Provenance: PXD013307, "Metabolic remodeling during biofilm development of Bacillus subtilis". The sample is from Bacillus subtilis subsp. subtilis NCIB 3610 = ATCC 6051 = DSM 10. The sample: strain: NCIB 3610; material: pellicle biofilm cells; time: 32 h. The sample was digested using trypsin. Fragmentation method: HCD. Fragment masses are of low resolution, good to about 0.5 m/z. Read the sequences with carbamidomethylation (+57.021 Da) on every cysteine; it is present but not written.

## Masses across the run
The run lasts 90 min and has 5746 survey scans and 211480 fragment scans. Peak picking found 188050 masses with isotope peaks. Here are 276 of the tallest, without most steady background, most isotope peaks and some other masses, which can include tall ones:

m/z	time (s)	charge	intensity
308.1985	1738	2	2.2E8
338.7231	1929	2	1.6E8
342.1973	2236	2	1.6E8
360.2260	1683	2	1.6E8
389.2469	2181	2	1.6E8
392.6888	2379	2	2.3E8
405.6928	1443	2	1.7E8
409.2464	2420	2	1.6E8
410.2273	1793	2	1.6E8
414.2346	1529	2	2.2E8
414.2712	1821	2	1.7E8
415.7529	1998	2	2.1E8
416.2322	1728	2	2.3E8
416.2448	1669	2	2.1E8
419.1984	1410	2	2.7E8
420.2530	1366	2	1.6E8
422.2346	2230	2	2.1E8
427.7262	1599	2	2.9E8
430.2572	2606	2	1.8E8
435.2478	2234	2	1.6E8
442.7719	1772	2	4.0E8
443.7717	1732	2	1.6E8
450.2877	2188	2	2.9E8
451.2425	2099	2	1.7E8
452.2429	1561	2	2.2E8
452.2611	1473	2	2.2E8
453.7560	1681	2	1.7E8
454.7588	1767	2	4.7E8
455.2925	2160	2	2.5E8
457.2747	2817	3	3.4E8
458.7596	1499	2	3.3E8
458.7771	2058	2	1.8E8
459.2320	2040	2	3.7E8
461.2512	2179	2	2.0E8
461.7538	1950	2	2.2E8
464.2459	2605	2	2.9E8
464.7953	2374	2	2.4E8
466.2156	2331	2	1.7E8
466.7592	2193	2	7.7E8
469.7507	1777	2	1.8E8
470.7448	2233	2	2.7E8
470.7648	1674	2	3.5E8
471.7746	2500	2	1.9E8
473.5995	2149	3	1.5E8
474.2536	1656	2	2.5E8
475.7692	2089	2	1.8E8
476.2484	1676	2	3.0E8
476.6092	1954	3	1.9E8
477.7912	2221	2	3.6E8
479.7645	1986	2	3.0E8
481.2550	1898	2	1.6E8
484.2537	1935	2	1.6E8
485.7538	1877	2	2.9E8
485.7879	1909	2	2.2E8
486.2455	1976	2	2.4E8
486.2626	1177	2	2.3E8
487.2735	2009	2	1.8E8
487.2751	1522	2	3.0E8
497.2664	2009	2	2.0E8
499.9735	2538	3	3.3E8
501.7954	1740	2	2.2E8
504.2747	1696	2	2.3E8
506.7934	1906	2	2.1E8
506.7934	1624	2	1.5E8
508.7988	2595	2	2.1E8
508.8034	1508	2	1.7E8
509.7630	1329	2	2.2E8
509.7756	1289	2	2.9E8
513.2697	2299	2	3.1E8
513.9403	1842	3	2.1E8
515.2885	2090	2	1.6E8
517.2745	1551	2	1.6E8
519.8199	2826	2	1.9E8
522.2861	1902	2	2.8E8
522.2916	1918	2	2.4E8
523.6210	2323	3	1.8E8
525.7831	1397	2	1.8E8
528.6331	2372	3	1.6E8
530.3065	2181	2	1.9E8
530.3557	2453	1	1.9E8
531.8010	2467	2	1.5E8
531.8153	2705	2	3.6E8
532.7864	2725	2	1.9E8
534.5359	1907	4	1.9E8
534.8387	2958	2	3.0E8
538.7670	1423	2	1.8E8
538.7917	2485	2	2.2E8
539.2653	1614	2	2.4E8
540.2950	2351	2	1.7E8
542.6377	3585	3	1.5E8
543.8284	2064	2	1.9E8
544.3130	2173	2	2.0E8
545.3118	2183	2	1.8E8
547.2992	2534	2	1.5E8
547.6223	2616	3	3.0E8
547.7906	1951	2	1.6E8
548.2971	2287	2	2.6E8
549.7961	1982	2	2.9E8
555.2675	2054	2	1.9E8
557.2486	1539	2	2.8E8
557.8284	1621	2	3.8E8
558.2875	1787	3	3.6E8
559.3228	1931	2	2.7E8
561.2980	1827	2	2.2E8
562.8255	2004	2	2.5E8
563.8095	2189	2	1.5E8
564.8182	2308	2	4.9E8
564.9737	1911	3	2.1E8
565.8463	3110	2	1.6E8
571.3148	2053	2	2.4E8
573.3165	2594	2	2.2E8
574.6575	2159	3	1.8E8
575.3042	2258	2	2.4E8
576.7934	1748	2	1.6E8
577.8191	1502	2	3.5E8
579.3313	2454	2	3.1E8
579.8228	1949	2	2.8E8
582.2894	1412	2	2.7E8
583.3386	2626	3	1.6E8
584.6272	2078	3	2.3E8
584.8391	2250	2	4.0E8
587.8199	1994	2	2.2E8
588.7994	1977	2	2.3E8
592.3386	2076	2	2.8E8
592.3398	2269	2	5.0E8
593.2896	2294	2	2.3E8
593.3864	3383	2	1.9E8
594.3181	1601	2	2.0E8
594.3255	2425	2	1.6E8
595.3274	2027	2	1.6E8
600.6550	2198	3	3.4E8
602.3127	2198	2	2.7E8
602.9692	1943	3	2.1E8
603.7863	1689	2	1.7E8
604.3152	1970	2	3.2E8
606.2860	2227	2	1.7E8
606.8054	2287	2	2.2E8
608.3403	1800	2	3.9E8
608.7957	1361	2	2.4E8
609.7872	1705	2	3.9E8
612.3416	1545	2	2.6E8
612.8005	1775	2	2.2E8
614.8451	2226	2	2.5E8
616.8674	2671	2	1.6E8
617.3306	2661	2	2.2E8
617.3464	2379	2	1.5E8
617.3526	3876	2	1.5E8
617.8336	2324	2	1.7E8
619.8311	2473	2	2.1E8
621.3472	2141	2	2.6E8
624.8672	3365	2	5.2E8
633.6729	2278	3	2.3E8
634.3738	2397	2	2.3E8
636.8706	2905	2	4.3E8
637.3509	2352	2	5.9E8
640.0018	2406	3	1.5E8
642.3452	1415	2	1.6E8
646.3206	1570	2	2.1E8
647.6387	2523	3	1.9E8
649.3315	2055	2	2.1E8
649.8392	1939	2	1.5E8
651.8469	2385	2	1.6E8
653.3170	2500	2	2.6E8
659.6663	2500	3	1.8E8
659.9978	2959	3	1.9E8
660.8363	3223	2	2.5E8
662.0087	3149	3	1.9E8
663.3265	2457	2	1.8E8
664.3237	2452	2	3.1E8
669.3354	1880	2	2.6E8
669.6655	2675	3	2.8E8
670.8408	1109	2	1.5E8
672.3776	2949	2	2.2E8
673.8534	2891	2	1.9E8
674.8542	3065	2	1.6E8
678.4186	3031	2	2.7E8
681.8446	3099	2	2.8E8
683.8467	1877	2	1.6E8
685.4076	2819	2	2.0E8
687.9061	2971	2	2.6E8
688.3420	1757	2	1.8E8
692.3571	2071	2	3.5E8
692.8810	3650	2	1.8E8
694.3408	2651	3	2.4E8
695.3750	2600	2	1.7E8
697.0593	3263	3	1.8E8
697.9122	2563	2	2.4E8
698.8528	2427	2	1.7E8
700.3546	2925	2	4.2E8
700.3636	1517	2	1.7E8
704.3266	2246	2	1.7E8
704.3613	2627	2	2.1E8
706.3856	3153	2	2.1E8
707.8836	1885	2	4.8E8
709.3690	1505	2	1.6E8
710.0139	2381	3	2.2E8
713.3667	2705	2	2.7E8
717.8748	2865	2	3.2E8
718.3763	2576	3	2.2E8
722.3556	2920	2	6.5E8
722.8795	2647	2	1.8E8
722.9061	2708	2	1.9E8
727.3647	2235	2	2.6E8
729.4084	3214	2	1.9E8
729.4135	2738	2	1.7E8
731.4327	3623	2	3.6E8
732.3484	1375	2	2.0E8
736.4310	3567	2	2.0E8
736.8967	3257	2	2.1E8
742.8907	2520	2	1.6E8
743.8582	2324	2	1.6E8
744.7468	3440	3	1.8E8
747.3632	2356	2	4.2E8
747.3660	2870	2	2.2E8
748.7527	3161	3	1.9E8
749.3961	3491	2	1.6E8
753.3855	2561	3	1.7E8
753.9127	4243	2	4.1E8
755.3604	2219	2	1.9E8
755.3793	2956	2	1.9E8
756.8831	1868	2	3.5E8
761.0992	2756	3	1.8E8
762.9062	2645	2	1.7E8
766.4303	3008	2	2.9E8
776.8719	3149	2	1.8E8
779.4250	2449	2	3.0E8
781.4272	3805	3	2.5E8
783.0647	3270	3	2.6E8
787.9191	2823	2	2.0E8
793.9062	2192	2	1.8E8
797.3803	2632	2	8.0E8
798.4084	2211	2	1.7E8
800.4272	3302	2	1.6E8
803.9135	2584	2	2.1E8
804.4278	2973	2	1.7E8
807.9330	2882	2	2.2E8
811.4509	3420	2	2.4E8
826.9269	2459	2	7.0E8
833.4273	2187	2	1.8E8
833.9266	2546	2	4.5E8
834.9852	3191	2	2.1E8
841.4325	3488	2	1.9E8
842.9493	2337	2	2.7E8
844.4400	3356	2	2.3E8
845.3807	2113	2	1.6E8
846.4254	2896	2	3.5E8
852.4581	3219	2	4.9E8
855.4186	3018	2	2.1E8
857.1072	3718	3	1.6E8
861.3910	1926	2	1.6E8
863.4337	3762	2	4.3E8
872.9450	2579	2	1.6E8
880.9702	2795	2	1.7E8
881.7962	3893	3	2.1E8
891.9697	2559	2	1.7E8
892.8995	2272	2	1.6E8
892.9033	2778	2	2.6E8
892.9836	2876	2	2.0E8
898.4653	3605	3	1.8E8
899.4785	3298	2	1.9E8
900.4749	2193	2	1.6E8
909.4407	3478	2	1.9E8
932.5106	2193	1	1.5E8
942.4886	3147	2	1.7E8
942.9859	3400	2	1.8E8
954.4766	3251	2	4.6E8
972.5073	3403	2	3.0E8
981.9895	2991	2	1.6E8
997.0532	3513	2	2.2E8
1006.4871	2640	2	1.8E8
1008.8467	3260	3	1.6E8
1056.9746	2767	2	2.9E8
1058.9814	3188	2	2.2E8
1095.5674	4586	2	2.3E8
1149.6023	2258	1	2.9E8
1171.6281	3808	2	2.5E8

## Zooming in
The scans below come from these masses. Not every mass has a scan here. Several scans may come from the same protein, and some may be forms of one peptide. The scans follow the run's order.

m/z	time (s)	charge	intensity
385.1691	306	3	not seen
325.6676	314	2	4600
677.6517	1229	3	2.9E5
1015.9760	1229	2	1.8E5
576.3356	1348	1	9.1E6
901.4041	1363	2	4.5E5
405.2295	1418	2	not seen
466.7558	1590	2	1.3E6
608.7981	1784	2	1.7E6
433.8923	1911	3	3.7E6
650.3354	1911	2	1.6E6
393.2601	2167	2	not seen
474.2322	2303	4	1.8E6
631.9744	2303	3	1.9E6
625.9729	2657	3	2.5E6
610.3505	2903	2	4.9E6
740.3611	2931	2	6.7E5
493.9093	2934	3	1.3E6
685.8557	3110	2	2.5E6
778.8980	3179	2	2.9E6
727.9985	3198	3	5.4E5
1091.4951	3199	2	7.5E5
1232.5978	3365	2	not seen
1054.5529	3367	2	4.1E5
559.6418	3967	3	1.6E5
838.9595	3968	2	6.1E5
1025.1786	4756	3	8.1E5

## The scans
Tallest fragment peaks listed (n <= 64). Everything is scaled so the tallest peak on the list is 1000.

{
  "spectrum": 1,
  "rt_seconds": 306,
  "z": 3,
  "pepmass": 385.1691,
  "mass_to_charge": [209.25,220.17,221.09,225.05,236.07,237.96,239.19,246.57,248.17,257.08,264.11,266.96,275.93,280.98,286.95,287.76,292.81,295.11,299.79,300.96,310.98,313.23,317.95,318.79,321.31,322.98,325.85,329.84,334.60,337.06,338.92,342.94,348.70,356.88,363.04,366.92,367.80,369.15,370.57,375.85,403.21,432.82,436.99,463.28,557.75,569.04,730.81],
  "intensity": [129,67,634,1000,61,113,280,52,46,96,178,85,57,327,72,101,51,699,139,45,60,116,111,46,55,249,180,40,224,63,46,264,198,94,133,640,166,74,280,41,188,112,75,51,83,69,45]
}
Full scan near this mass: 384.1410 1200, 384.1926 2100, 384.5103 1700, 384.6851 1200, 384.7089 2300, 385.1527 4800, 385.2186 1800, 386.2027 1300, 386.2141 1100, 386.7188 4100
ID: unknown

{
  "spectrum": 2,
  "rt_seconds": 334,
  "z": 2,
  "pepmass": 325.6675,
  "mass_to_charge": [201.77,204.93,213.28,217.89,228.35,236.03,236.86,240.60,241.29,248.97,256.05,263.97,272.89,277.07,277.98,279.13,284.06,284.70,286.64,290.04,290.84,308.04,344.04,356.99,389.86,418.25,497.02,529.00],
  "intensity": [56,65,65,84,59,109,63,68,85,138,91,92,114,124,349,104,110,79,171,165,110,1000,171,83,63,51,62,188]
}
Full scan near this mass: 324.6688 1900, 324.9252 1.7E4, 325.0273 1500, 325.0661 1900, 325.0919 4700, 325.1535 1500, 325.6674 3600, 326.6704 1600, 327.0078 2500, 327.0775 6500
ID: unassigned

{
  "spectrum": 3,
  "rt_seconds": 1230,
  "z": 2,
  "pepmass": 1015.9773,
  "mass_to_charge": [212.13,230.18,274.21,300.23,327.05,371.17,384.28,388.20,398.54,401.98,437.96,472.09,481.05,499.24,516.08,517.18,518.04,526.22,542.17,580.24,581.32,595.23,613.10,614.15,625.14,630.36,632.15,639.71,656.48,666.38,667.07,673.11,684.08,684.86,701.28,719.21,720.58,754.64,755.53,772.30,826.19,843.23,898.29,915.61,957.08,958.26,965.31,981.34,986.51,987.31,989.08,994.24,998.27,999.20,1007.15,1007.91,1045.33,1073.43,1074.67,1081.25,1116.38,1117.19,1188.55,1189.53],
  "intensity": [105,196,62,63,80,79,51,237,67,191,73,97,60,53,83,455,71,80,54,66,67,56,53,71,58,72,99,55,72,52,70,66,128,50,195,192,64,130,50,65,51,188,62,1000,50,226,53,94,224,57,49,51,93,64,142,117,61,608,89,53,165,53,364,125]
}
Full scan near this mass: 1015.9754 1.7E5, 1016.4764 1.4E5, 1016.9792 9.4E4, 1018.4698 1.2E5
ID: TKGDNNAAADSAPVSDENVR
Estimated probability: 99%
Source protein: Signal peptidase I W (sipW, P54506)
Interpreted peaks:
- 274.21: y2
- 388.20: y3
- 517.18: y4
- 632.15: y5
- 719.21: y6
- 915.61: y8
- 986.51: y9
- 1073.43: y10
- 1188.55: y11
- 230.18: b2
- 401.98: b4
- 516.08: b5
- 701.28: b7
- 772.30: b8
- 843.23: b9
- 958.26: b10
- 1045.33: b11
- 1116.38: b12
- 371.17: y3-NH3
- 614.15: y5-H2O
- 898.29: y8-NH3
- 212.13: b2-H2O
- 384.28: b4-H2O
- 613.10: b6-NH3
- 684.08: b7-NH3
- 826.19: b9-NH3
- 673.11: a7
- 1007.15: precursor-H2O 2+
- 518.04: y4 isotope
- 1117.19: b12 isotope
- 1189.53: y11 isotope

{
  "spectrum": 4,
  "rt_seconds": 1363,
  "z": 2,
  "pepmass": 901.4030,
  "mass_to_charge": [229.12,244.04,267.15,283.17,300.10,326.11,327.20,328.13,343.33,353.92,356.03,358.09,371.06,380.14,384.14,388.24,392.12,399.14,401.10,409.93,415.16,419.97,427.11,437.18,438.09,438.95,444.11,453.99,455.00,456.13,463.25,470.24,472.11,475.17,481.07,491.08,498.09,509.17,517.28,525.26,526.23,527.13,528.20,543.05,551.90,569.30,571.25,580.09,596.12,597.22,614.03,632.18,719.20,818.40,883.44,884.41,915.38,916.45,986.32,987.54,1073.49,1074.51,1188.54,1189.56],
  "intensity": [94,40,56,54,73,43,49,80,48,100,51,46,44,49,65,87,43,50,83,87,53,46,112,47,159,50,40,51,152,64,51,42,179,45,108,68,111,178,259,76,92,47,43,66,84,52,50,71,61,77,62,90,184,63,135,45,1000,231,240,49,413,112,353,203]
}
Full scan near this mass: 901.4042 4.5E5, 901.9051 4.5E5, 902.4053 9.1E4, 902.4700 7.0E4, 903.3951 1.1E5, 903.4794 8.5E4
Relative to scan 3, this peptide measures about 229.15 Da lighter. The peaks in common include that scan's y3, y4, y5, y6, y8, y9, y10 and y11. Moved by the same mass: that scan's b7 to 472.11 (b5 here), b8 to 543.05 (b6 here).
ID: GDNNAAADSAPVSDENVR
Estimated probability: 99%
Source protein: Signal peptidase I W (sipW, P54506)
Interpreted peaks:
- 388.24: y3
- 517.28: y4
- 632.18: y5
- 719.20: y6
- 818.40: y7
- 915.38: y8
- 986.32: y9
- 1073.49: y10
- 1188.54: y11
- 401.10: b4
- 472.11: b5
- 543.05: b6
- 371.06: y3-NH3
- 384.14: b4-NH3
- 455.00: b5-NH3
- 525.26: b6-H2O
- 526.23: b6-NH3
- 596.12: b7-H2O
- 597.22: b7-NH3
- 444.11: a5
- 456.13: b5-NH3 isotope
- 916.45: y8 isotope
- 1074.51: y10 isotope
- 1189.56: y11 isotope

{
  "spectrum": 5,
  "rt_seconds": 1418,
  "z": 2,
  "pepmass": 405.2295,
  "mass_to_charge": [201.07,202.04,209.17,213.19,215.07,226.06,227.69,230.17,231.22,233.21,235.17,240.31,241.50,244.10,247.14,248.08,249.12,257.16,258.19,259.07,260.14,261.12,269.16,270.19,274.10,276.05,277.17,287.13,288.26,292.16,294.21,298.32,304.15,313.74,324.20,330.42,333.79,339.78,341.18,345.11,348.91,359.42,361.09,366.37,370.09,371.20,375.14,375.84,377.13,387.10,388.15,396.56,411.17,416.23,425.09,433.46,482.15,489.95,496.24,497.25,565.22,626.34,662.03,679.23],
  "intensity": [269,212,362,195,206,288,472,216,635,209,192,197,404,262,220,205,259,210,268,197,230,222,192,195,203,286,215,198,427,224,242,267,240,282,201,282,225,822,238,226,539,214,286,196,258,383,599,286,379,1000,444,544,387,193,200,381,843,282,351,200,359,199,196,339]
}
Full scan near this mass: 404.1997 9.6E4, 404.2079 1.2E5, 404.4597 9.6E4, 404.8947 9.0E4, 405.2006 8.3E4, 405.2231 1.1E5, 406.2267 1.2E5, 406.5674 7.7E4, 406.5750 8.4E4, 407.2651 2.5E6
ID: unknown

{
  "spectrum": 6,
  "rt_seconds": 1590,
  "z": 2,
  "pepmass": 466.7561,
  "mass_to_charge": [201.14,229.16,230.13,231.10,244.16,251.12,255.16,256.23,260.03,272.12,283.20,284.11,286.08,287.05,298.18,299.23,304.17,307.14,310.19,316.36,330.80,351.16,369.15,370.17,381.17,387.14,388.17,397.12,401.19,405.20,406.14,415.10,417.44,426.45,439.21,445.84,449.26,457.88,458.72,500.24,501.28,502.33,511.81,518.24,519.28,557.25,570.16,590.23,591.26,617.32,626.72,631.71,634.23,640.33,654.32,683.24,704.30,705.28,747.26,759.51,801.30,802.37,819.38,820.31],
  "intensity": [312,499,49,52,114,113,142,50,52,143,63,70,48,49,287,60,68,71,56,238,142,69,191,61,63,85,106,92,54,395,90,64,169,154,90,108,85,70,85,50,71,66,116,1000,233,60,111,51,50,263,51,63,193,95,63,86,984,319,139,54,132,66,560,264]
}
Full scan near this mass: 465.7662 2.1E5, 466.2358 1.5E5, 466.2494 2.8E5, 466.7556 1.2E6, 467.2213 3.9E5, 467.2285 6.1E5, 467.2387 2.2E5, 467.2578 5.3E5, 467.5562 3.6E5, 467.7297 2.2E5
ID: LDSVITER
Estimated probability: 99%
Source protein: Uncharacterized protein YhzB (yhzB, O31588)
Interpreted peaks:
- 304.17: y2
- 405.20: y3
- 518.24: y4
- 617.32: y5
- 704.30: y6
- 819.38: y7
- 229.16: b2
- 415.10: b4
- 286.08: y2-H2O
- 287.05: y2-NH3
- 388.17: y3-NH3
- 501.28: y4-NH3
- 298.18: b3-H2O
- 397.12: b4-H2O
- 201.14: a2
- 387.14: y3-H2O or a4
- 406.14: y3 isotope
- 519.28: y4 isotope
- 705.28: y6 isotope
- 820.31: y7 isotope

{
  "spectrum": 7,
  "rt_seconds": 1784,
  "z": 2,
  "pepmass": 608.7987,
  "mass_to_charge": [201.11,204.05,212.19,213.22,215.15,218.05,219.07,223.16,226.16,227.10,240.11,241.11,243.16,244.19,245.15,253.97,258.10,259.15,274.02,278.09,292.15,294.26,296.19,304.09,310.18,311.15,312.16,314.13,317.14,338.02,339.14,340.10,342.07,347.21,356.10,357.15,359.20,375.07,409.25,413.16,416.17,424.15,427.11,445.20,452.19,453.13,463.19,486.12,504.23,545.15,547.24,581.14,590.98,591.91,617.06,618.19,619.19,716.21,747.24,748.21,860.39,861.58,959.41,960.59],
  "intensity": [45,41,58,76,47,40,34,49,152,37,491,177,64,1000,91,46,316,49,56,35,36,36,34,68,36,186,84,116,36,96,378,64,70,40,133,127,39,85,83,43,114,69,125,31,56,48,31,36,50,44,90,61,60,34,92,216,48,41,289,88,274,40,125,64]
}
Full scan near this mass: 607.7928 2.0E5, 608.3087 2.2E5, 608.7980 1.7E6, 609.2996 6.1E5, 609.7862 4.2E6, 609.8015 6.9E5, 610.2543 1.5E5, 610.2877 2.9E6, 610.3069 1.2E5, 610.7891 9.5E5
ID: EQVIEAMGDPK
Estimated probability: 99%
Source protein: Probable 6-phospho-beta-glucosidase (licH, P46320)
Interpreted peaks:
- 244.19: y2
- 359.20: y3
- 416.17: y4
- 547.24: y5
- 618.19: y6
- 747.24: y7
- 860.39: y8
- 959.41: y9
- 258.10: b2
- 357.15: b3
- 226.16: y2-H2O
- 342.07: y3-NH3
- 240.11: b2-H2O
- 339.14: b3-H2O
- 452.19: b4-H2O
- 619.19: y6 isotope
- 748.21: y7 isotope
- 861.58: y8 isotope
- 960.59: y9 isotope

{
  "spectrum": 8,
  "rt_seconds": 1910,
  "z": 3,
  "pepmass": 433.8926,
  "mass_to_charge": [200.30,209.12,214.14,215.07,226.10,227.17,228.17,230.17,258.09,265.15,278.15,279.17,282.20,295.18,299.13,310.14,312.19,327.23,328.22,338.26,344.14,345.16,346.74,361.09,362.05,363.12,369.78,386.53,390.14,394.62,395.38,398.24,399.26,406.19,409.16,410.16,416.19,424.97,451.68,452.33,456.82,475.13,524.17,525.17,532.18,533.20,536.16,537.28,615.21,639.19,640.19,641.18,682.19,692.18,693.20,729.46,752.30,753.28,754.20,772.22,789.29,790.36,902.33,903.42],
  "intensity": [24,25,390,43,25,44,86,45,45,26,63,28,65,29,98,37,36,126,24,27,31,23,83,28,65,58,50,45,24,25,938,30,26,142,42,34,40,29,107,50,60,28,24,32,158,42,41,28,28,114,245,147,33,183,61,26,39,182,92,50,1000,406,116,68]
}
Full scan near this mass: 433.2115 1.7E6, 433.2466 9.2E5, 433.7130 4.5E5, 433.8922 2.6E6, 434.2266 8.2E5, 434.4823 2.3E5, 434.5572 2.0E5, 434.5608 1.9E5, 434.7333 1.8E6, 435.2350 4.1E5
ID: ALNVIPCGYHR
Estimated probability: 99%
Source protein: Probable 6-phospho-beta-glucosidase (licH, P46320)
Interpreted peaks:
- 312.19: y2
- 475.13: y3
- 532.18: y4
- 692.18: y5
- 346.74: y5 2+
- 789.29: y6
- 395.38: y6 2+
- 902.33: y7
- 451.68: y7 2+
- 299.13: b3
- 398.24: b4
- 533.20: y4 isotope
- 693.20: y5 isotope
- 790.36: y6 isotope
- 903.42: y7 isotope

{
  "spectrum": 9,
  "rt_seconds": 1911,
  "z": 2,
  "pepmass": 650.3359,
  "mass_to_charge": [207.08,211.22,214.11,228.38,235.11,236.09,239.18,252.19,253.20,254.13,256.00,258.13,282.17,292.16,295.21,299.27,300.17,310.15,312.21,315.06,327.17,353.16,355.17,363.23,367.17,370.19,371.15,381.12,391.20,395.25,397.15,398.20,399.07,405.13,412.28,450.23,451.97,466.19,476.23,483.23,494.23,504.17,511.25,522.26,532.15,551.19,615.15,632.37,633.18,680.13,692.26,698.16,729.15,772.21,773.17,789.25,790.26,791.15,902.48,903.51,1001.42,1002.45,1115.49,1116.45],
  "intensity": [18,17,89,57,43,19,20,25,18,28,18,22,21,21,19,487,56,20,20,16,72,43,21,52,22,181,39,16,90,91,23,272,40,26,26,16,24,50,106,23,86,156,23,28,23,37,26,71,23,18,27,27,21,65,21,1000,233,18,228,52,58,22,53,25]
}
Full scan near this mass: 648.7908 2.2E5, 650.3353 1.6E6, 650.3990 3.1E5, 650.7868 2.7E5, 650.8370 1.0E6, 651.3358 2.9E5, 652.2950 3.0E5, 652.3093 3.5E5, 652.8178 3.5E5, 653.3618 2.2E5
The same neutral mass as scan 8, at another charge and at about the same time. Recurring here: scan 8's b3, b4, y2, y4, y5, y6, y6 2+ and y7.
ID: ALNVIPCGYHR
Estimated probability: 99%
Source protein: Probable 6-phospho-beta-glucosidase (licH, P46320)
Interpreted peaks:
- 312.21: y2
- 532.15: y4
- 692.26: y5
- 789.25: y6
- 395.25: y6 2+
- 902.48: y7
- 1001.42: y8
- 1115.49: y9
- 299.27: b3
- 398.20: b4
- 511.25: b5
- 772.21: y6-NH3
- 282.17: b3-NH3
- 381.12: b4-NH3
- 494.23: b5-NH3
- 370.19: a4
- 399.07: b4 isotope
- 773.17: y6-NH3 isotope
- 790.26: y6 isotope
- 903.51: y7 isotope
- 1002.45: y8 isotope
- 1116.45: y9 isotope

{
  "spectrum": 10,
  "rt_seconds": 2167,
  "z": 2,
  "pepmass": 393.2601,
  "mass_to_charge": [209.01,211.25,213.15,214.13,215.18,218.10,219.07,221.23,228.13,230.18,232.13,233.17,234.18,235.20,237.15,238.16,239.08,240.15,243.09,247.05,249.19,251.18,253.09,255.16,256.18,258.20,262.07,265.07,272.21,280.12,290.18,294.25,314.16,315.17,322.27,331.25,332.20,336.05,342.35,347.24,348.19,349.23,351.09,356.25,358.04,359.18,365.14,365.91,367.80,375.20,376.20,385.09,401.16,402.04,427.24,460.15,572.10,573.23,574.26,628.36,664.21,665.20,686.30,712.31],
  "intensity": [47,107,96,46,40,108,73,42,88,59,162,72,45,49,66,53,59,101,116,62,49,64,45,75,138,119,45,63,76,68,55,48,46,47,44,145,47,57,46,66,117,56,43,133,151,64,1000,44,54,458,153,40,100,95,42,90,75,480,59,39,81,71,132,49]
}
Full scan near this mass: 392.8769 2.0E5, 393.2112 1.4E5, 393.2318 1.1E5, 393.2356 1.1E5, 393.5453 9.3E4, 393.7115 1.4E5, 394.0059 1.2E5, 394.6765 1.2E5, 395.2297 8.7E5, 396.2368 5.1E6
ID: VILEIAK
Estimated probability: 80%
Also possible: something else (confidence 20%)
Source protein: Probable 6-phospho-beta-glucosidase (licH, P46320) (or a close relative), if the peptide is right
Interpreted peaks:
- 218.10: y2
- 331.25: y3
- 460.15: y4
- 573.23: y5
- 686.30: y6
- 213.15: b2
- 314.16: y3-NH3
- 574.26: y5 isotope

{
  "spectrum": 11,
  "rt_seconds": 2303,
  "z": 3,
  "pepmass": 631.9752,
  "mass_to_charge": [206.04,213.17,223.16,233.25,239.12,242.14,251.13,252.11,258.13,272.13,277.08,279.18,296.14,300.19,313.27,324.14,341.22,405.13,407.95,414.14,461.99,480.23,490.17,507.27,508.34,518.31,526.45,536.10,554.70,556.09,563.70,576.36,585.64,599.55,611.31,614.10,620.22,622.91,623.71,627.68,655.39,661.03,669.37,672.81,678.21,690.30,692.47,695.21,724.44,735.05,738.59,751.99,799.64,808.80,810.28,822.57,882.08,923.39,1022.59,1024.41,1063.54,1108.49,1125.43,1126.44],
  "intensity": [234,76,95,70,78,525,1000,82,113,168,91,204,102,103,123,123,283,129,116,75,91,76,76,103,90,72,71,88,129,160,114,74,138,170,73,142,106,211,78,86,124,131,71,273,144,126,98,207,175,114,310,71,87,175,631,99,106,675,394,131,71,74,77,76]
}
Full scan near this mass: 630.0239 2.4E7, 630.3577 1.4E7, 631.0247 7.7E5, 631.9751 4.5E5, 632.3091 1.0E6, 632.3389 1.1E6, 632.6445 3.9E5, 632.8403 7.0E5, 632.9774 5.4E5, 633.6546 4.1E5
ID: MFEQIHGGTHTVHWLT
Estimated probability: 99%
Source protein: Uncharacterized protein YhzB (yhzB, O31588)
Interpreted peaks:
- 233.25: y2
- 556.09: y4
- 655.39: y5
- 526.45: y9 2+
- 1108.49: y10
- 808.80: y14 2+
- 882.08: y15 2+
- 279.18: b2
- 536.10: b4
- 620.22: b11 2+
- 738.59: b13 2+
- 735.05: y13-H2O 2+
- 518.31: b4-H2O
- 611.31: b11-H2O 2+
- 661.03: b12-H2O 2+
- 822.57: b14-H2O 2+
- 251.13: a2
- 554.70: y10 2+ or b14 3+

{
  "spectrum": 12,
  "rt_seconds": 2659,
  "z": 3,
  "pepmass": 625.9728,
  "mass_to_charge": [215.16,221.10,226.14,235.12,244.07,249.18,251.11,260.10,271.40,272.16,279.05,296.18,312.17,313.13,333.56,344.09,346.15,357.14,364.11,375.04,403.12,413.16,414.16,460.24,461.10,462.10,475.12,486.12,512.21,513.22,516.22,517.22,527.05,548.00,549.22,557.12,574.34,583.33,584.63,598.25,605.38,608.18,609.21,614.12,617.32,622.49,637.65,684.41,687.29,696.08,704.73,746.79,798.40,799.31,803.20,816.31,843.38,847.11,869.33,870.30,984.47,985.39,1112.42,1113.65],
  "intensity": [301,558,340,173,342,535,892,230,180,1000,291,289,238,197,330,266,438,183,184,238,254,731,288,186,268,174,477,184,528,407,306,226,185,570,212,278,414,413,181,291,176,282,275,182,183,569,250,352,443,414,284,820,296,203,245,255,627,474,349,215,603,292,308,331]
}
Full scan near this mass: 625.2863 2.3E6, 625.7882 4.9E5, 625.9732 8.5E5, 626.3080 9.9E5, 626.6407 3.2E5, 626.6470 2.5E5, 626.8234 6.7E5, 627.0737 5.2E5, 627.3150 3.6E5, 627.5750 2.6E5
ID: GDVITFMQDANTAVTHR
Estimated probability: 99%
Source protein: Signal peptidase I W (sipW, P54506)
Interpreted peaks:
- 312.17: y2
- 413.16: y3
- 512.21: y4
- 583.33: y5
- 684.41: y6
- 798.40: y7
- 869.33: y8
- 984.47: y9
- 1112.42: y10
- 557.12: y10 2+
- 622.49: y11 2+
- 696.08: y12 2+
- 746.79: y13 2+
- 803.20: y14 2+
- 272.16: b3
- 486.12: b5
- 244.07: a3
- 414.16: y3 isotope
- 870.30: y8 isotope
- 985.39: y9 isotope

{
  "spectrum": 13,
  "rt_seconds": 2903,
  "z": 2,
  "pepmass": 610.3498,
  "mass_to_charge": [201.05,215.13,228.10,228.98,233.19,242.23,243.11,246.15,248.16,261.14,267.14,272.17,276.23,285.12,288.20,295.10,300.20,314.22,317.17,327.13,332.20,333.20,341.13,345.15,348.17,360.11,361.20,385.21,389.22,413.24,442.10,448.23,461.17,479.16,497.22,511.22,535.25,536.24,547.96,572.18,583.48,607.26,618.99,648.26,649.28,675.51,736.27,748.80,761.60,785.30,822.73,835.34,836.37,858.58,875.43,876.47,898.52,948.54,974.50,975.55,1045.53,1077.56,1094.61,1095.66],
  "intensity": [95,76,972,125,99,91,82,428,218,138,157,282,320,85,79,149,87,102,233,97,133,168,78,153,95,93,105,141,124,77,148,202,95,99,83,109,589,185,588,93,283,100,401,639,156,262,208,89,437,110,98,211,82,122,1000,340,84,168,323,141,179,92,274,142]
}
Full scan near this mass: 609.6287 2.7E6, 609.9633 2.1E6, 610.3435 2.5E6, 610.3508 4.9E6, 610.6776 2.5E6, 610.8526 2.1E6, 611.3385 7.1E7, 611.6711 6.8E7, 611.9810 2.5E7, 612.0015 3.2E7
ID: SSAVNLLSSLTK
Estimated probability: 99%
Source protein: Uncharacterized protein YhzB (yhzB, O31588)
Interpreted peaks:
- 248.16: y2
- 361.20: y3
- 448.23: y4
- 535.25: y5
- 648.26: y6
- 761.60: y7
- 875.43: y8
- 974.50: y9
- 1045.53: y10
- 246.15: b3
- 345.15: b4
- 572.18: b6
- 228.10: b3-H2O
- 327.13: b4-H2O
- 442.10: b5-NH3
- 317.17: a4
- 536.24: y5 isotope
- 649.28: y6 isotope
- 876.47: y8 isotope
- 975.55: y9 isotope

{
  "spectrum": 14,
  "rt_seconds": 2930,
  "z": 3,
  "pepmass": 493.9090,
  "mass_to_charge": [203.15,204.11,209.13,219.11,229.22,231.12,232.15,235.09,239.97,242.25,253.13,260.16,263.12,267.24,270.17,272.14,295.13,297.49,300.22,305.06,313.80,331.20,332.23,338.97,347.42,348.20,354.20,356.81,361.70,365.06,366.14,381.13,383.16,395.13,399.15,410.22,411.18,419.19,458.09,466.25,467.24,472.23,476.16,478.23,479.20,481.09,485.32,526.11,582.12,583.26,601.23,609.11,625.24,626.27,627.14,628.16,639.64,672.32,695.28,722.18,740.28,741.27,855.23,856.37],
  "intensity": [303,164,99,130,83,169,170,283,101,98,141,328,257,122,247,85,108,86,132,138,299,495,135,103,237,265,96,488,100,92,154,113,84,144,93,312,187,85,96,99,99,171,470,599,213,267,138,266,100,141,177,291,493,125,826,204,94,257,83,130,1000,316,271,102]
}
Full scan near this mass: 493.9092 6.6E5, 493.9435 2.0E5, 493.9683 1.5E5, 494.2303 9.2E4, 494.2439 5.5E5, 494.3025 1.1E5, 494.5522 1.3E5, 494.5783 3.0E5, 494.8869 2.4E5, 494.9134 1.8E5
ID: DSAHDTIDFFALK
Estimated probability: 99%
Source protein: Uncharacterized protein YhzB (yhzB, O31588)
Interpreted peaks:
- 260.16: y2
- 331.20: y3
- 478.23: y4
- 625.24: y5
- 526.11: b5
- 627.14: b6
- 855.23: b8
- 361.70: b7-H2O 2+ or y6-H2O 2+
- 740.28: y6 or b7
- 479.20: y4 isotope
- 626.27: y5 isotope
- 628.16: b6 isotope
- 856.37: b8 isotope

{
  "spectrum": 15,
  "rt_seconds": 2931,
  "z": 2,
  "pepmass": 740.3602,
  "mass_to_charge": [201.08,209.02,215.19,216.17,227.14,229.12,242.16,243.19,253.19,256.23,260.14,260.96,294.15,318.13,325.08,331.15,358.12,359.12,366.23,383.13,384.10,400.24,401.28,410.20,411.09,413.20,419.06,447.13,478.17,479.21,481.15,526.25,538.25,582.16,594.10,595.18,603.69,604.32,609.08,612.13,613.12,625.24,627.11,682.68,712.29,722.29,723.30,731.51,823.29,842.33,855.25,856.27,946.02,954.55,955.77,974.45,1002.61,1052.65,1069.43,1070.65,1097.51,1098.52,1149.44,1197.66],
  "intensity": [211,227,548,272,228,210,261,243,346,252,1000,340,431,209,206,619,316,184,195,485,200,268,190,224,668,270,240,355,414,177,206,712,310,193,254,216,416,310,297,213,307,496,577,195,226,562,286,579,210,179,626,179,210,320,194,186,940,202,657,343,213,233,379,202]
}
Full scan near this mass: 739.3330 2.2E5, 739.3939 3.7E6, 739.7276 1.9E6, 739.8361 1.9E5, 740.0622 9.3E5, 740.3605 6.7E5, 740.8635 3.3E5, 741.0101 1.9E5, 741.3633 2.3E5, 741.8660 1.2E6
The same neutral mass as scan 14, at another charge and at about the same time. Shared peaks include that scan's b5, b6, b8, y2, y3, y4 and y5.
ID: DSAHDTIDFFALK
Estimated probability: 99%
Source protein: Uncharacterized protein YhzB (yhzB, O31588)
Interpreted peaks:
- 260.14: y2
- 331.15: y3
- 478.17: y4
- 625.24: y5
- 954.55: y8
- 1069.43: y9
- 603.69: y10 2+
- 682.68: y12 2+
- 411.09: b4
- 526.25: b5
- 627.11: b6
- 855.25: b8
- 1149.44: b10
- 242.16: y2-H2O
- 609.08: b6-H2O
- 712.29: a7
- 731.51: precursor-H2O 2+
- 479.21: y4 isotope
- 856.27: b8 isotope

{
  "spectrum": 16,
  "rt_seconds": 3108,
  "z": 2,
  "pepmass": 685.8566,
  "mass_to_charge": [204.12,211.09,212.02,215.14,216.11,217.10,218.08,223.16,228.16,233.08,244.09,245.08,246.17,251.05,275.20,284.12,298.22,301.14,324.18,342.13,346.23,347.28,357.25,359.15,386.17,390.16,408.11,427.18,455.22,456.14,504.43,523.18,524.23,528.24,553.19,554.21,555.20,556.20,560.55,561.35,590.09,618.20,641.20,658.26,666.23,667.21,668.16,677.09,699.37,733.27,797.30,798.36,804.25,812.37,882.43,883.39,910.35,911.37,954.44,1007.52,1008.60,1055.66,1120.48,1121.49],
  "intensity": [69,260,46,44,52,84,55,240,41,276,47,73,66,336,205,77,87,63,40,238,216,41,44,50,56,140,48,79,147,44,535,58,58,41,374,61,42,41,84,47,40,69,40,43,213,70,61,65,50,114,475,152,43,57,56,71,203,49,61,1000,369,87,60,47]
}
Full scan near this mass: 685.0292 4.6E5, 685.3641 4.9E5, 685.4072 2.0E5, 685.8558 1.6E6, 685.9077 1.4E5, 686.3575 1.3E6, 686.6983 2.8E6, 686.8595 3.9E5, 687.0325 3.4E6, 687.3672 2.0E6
ID: YSLPIMIYDAGK
Estimated probability: 99%
Source protein: Uncharacterized protein YhzB (yhzB, O31588)
Interpreted peaks:
- 204.12: y2
- 275.20: y3
- 390.16: y4
- 553.19: y5
- 666.23: y6
- 797.30: y7
- 910.35: y8
- 1007.52: y9
- 504.43: y9 2+
- 1120.48: y10
- 251.05: b2
- 233.08: b2-H2O
- 346.23: b3-H2O
- 223.16: a2
- 554.21: y5 isotope
- 667.21: y6 isotope
- 798.36: y7 isotope
- 911.37: y8 isotope
- 1008.60: y9 isotope
- 1121.49: y10 isotope

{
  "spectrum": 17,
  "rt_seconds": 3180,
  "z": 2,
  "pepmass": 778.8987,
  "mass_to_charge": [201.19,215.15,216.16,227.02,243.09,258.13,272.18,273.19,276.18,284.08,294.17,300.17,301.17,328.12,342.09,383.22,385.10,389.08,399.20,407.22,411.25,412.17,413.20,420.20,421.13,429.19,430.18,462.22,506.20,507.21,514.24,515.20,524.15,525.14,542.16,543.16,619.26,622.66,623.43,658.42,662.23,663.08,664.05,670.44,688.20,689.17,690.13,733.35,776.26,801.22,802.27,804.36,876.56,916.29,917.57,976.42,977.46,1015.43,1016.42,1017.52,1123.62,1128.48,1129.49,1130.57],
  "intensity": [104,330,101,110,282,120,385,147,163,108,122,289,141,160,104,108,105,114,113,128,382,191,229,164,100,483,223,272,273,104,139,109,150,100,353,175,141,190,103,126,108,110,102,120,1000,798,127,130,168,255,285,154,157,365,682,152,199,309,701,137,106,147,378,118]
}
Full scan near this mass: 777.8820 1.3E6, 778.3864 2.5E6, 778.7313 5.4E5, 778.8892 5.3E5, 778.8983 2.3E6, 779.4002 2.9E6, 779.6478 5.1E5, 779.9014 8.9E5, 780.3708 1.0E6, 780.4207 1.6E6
ID: ELWLVDIPEGEEK
Estimated probability: 99%
Source protein: Probable 6-phospho-beta-glucosidase (licH, P46320)
Interpreted peaks:
- 276.18: y2
- 462.22: y4
- 688.20: y6
- 801.22: y7
- 916.29: y8
- 1015.43: y9
- 1128.48: y10
- 243.09: b2
- 429.19: b3
- 542.16: b4
- 258.13: y2-H2O
- 411.25: b3-H2O
- 524.15: b4-H2O
- 215.15: a2
- 514.24: a4

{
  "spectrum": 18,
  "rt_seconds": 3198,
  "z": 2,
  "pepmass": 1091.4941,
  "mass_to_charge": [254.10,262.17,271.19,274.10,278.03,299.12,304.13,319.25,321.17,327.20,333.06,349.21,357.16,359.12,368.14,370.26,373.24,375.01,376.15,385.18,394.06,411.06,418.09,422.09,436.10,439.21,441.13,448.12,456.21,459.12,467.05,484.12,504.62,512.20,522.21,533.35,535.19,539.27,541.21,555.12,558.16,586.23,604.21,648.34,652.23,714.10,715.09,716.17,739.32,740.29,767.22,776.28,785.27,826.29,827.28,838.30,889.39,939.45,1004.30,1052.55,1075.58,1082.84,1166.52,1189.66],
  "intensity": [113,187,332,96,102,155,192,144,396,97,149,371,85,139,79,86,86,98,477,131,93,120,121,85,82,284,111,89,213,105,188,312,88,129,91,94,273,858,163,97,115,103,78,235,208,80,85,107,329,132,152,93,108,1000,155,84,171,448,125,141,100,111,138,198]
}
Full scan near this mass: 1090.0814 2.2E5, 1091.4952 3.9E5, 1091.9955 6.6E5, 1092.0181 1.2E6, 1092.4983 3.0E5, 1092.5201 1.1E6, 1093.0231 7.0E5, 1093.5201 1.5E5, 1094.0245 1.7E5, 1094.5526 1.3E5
ID: GGAYYSDAACNLISSIYNDK
Estimated probability: 99%
Source protein: Probable 6-phospho-beta-glucosidase (licH, P46320)
Interpreted peaks:
- 262.17: y2
- 376.15: y3
- 539.27: y4
- 652.23: y5
- 739.32: y6
- 826.29: y7
- 939.45: y8
- 1052.55: y9
- 1166.52: y10
- 349.21: b4
- 512.20: b5
- 714.10: b7
- 785.27: b8
- 359.12: y3-NH3
- 522.21: y4-NH3
- 767.22: b8-H2O
- 838.30: b9-H2O
- 321.17: a4
- 484.12: a5
- 740.29: y6 isotope
- 827.28: y7 isotope

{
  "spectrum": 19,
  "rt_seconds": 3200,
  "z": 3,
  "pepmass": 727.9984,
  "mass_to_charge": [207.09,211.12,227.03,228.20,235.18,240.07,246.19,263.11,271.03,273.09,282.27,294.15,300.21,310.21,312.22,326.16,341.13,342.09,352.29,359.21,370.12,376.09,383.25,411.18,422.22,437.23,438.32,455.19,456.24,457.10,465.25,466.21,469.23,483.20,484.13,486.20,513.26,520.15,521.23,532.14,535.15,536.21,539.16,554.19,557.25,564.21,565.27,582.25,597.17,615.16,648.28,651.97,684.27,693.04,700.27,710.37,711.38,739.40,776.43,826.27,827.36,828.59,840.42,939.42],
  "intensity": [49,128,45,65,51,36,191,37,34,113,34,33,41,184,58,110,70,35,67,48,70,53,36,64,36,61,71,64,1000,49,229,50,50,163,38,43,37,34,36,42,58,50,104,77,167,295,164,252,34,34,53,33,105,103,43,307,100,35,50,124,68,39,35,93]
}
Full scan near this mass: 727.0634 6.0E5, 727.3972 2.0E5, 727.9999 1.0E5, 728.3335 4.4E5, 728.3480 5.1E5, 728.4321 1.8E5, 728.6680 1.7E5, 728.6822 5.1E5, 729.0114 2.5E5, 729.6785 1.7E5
The same neutral mass as scan 18, at another charge and at about the same time. The peaks in common include scan 18's y3, y4, y6, y7 and y8.
ID: GGAYYSDAACNLISSIYNDK
Estimated probability: 90%
Source protein: Probable 6-phospho-beta-glucosidase (licH, P46320)
Interpreted peaks:
- 376.09: y3
- 539.16: y4
- 739.40: y6
- 826.27: y7
- 939.42: y8
- 827.36: y7 isotope

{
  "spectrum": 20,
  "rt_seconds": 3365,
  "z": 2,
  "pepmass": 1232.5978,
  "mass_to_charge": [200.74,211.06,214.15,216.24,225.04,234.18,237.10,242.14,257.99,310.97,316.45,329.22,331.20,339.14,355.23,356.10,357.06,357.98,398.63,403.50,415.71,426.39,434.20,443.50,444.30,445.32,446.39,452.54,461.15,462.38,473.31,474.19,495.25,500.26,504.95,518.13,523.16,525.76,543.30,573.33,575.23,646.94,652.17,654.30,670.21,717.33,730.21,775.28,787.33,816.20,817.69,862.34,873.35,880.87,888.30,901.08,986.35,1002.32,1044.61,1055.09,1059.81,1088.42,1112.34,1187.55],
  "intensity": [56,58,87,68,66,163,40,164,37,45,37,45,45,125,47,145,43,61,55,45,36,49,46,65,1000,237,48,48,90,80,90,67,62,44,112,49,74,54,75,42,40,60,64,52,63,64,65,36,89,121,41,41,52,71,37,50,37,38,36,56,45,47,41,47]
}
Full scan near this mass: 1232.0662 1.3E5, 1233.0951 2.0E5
ID: QLNPSFEGETTPMEDMLVPISK as its M+1 isotope
Estimated probability: 90%
Source protein: Uncharacterized protein YhzB (yhzB, O31588)
Interpreted peaks:
- 234.18: y2
- 444.30: y4
- 543.30: y5
- 787.33: y7
- 242.14: b2
- 356.10: b3
- 816.20: b7
- 873.35: b8
- 1002.32: b9
- 329.22: y3-H2O
- 225.04: b2-NH3
- 339.14: b3-NH3
- 523.16: b5-NH3
- 670.21: b6-NH3
- 1187.55: b11-NH3
- 214.15: a2
- 357.06: b3 isotope
- 445.32: y4 isotope

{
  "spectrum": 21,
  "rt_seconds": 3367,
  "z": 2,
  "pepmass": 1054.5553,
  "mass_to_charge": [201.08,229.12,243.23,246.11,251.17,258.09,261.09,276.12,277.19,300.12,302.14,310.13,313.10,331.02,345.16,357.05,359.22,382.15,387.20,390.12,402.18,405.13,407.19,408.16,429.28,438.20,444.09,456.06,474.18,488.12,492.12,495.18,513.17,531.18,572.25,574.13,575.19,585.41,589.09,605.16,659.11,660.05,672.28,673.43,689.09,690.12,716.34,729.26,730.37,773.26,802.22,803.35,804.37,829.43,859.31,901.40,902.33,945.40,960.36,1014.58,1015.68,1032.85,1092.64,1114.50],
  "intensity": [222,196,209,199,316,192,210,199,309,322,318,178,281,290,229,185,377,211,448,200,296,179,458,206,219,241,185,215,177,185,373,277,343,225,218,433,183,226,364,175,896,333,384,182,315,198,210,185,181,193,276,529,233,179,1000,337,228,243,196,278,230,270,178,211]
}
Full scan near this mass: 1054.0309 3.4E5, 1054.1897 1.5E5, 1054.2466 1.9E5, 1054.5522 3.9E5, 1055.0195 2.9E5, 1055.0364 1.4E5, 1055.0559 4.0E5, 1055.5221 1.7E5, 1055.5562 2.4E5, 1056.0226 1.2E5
ID: SVLSGSMEPEFNTGSLILVK
Estimated probability: 99%
Source protein: Signal peptidase I W (sipW, P54506)
Interpreted peaks:
- 246.11: y2
- 359.22: y3
- 585.41: y5
- 672.28: y6
- 729.26: y7
- 300.12: b3
- 387.20: b4
- 444.09: b5
- 531.18: b6
- 229.12: y2-NH3
- 513.17: b6-H2O
- 773.26: b8-H2O
- 673.43: y6 isotope

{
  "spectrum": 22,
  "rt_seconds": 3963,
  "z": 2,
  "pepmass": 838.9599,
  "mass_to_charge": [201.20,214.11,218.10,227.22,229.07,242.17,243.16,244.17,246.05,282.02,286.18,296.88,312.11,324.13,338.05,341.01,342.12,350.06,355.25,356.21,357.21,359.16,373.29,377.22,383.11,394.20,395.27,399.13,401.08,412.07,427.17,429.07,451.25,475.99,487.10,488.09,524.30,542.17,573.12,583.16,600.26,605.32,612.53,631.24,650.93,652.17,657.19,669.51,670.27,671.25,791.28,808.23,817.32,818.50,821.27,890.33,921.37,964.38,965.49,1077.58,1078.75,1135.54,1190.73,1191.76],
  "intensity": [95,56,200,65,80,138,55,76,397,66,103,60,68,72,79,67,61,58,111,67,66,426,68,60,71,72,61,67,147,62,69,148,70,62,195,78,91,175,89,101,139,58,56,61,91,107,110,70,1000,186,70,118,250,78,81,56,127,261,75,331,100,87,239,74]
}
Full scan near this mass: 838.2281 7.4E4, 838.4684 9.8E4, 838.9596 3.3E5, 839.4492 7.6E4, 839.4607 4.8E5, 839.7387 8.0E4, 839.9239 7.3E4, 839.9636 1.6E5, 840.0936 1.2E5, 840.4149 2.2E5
ID: NMLQIIFFPPSIEK
Estimated probability: 99%
Source protein: Uncharacterized protein YhzB (yhzB, O31588)
Interpreted peaks:
- 573.12: y5
- 670.27: y6
- 817.32: y7
- 964.38: y8
- 1077.58: y9
- 1190.73: y10
- 246.05: b2
- 359.16: b3
- 487.10: b4
- 600.26: b5
- 652.17: y6-H2O
- 650.93: y11-H2O 2+
- 229.07: b2-NH3
- 341.01: b3-H2O
- 583.16: b5-NH3
- 218.10: a2
- 488.09: b4 isotope
- 671.25: y6 isotope
- 818.50: y7 isotope
- 965.49: y8 isotope
- 1078.75: y9 isotope
- 1191.76: y10 isotope

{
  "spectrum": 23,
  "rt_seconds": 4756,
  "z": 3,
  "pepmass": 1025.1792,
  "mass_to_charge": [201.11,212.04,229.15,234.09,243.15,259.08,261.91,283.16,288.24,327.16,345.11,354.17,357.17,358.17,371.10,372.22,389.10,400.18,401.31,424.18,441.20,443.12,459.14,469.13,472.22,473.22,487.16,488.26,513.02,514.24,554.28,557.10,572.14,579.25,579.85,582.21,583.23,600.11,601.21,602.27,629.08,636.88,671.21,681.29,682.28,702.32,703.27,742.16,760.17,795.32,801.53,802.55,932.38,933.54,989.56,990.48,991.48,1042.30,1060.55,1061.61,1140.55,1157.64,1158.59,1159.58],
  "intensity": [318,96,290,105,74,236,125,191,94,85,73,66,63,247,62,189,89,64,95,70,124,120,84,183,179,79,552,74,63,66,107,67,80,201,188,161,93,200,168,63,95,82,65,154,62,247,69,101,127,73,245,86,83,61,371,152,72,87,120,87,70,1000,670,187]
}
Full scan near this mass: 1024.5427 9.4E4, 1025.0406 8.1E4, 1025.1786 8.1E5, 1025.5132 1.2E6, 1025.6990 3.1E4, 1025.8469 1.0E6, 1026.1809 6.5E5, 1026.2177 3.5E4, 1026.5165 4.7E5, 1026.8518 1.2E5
ID: DIEELCPNAWLVNFTNPAGMVTEALLR
Estimated probability: 99%
Source protein: Probable 6-phospho-beta-glucosidase (licH, P46320)
Interpreted peaks:
- 288.24: y2
- 401.31: y3
- 472.22: y4
- 702.32: y6
- 801.53: y7
- 932.38: y8
- 989.56: y9
- 1060.55: y10
- 1157.64: y11
- 579.25: y11 2+
- 229.15: b2
- 358.17: b3
- 487.16: b4
- 600.11: b5
- 1042.30: b9
- 1140.55: y11-NH3
- 469.13: b4-H2O
- 582.21: b5-H2O
- 201.11: a2
- 459.14: a4
- 760.17: b6 or y14 2+
- 488.26: b4 isotope
- 703.27: y6 isotope
- 802.55: y7 isotope
- 933.54: y8 isotope
- 990.48: y9 isotope
- 1061.61: y10 isotope
- 1158.59: y11 isotope

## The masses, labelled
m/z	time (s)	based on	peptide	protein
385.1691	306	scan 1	unassigned	-
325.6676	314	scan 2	unassigned	-
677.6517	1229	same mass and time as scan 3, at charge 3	TKGDNNAAADSAPVSDENVR	sipW
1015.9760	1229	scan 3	TKGDNNAAADSAPVSDENVR	sipW
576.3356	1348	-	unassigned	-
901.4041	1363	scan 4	GDNNAAADSAPVSDENVR	sipW
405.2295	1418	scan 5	unassigned	-
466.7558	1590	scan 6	LDSVITER	yhzB
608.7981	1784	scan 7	EQVIEAMGDPK	licH
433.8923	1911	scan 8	ALNVIPCGYHR	licH
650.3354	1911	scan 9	ALNVIPCGYHR	licH
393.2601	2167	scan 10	VILEIAK (uncertain)	licH (or a close relative), if the peptide is right
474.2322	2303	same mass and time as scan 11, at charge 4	MFEQIHGGTHTVHWLT	yhzB
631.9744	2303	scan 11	MFEQIHGGTHTVHWLT	yhzB
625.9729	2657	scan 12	GDVITFMQDANTAVTHR	sipW
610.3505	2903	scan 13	SSAVNLLSSLTK	yhzB
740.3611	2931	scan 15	DSAHDTIDFFALK	yhzB
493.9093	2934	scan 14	DSAHDTIDFFALK	yhzB
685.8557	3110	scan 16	YSLPIMIYDAGK	yhzB
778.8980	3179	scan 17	ELWLVDIPEGEEK	licH
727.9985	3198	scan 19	GGAYYSDAACNLISSIYNDK	licH
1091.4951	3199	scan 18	GGAYYSDAACNLISSIYNDK	licH
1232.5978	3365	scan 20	QLNPSFEGETTPMEDMLVPISK as its M+1 isotope	yhzB
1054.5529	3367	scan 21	SVLSGSMEPEFNTGSLILVK	sipW
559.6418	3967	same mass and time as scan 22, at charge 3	NMLQIIFFPPSIEK	yhzB
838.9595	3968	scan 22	NMLQIIFFPPSIEK	yhzB
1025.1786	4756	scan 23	DIEELCPNAWLVNFTNPAGMVTEALLR	licH

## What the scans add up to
- Scans 3, 4, 12 and 21: 4 peptides of Signal peptidase I W (sipW, P54506). These scans cover residues 42-61, 72-88 and 103-122 of its 190 residues.
- Scans 6, 11, 13, 14, 15, 16, 20 and 22: 7 peptides of Uncharacterized protein YhzB (yhzB, O31588). These scans cover residues 5-12, 70-91, 99-123 and 166-207 of its 207 residues.
- Scans 7, 8, 9, 17, 18, 19 and 23: 5 peptides of Probable 6-phospho-beta-glucosidase (licH, P46320). These scans cover residues 35-47, 135-161, 218-228, 248-258 and 311-330 of its 442 residues. Scan 10 may belong here too.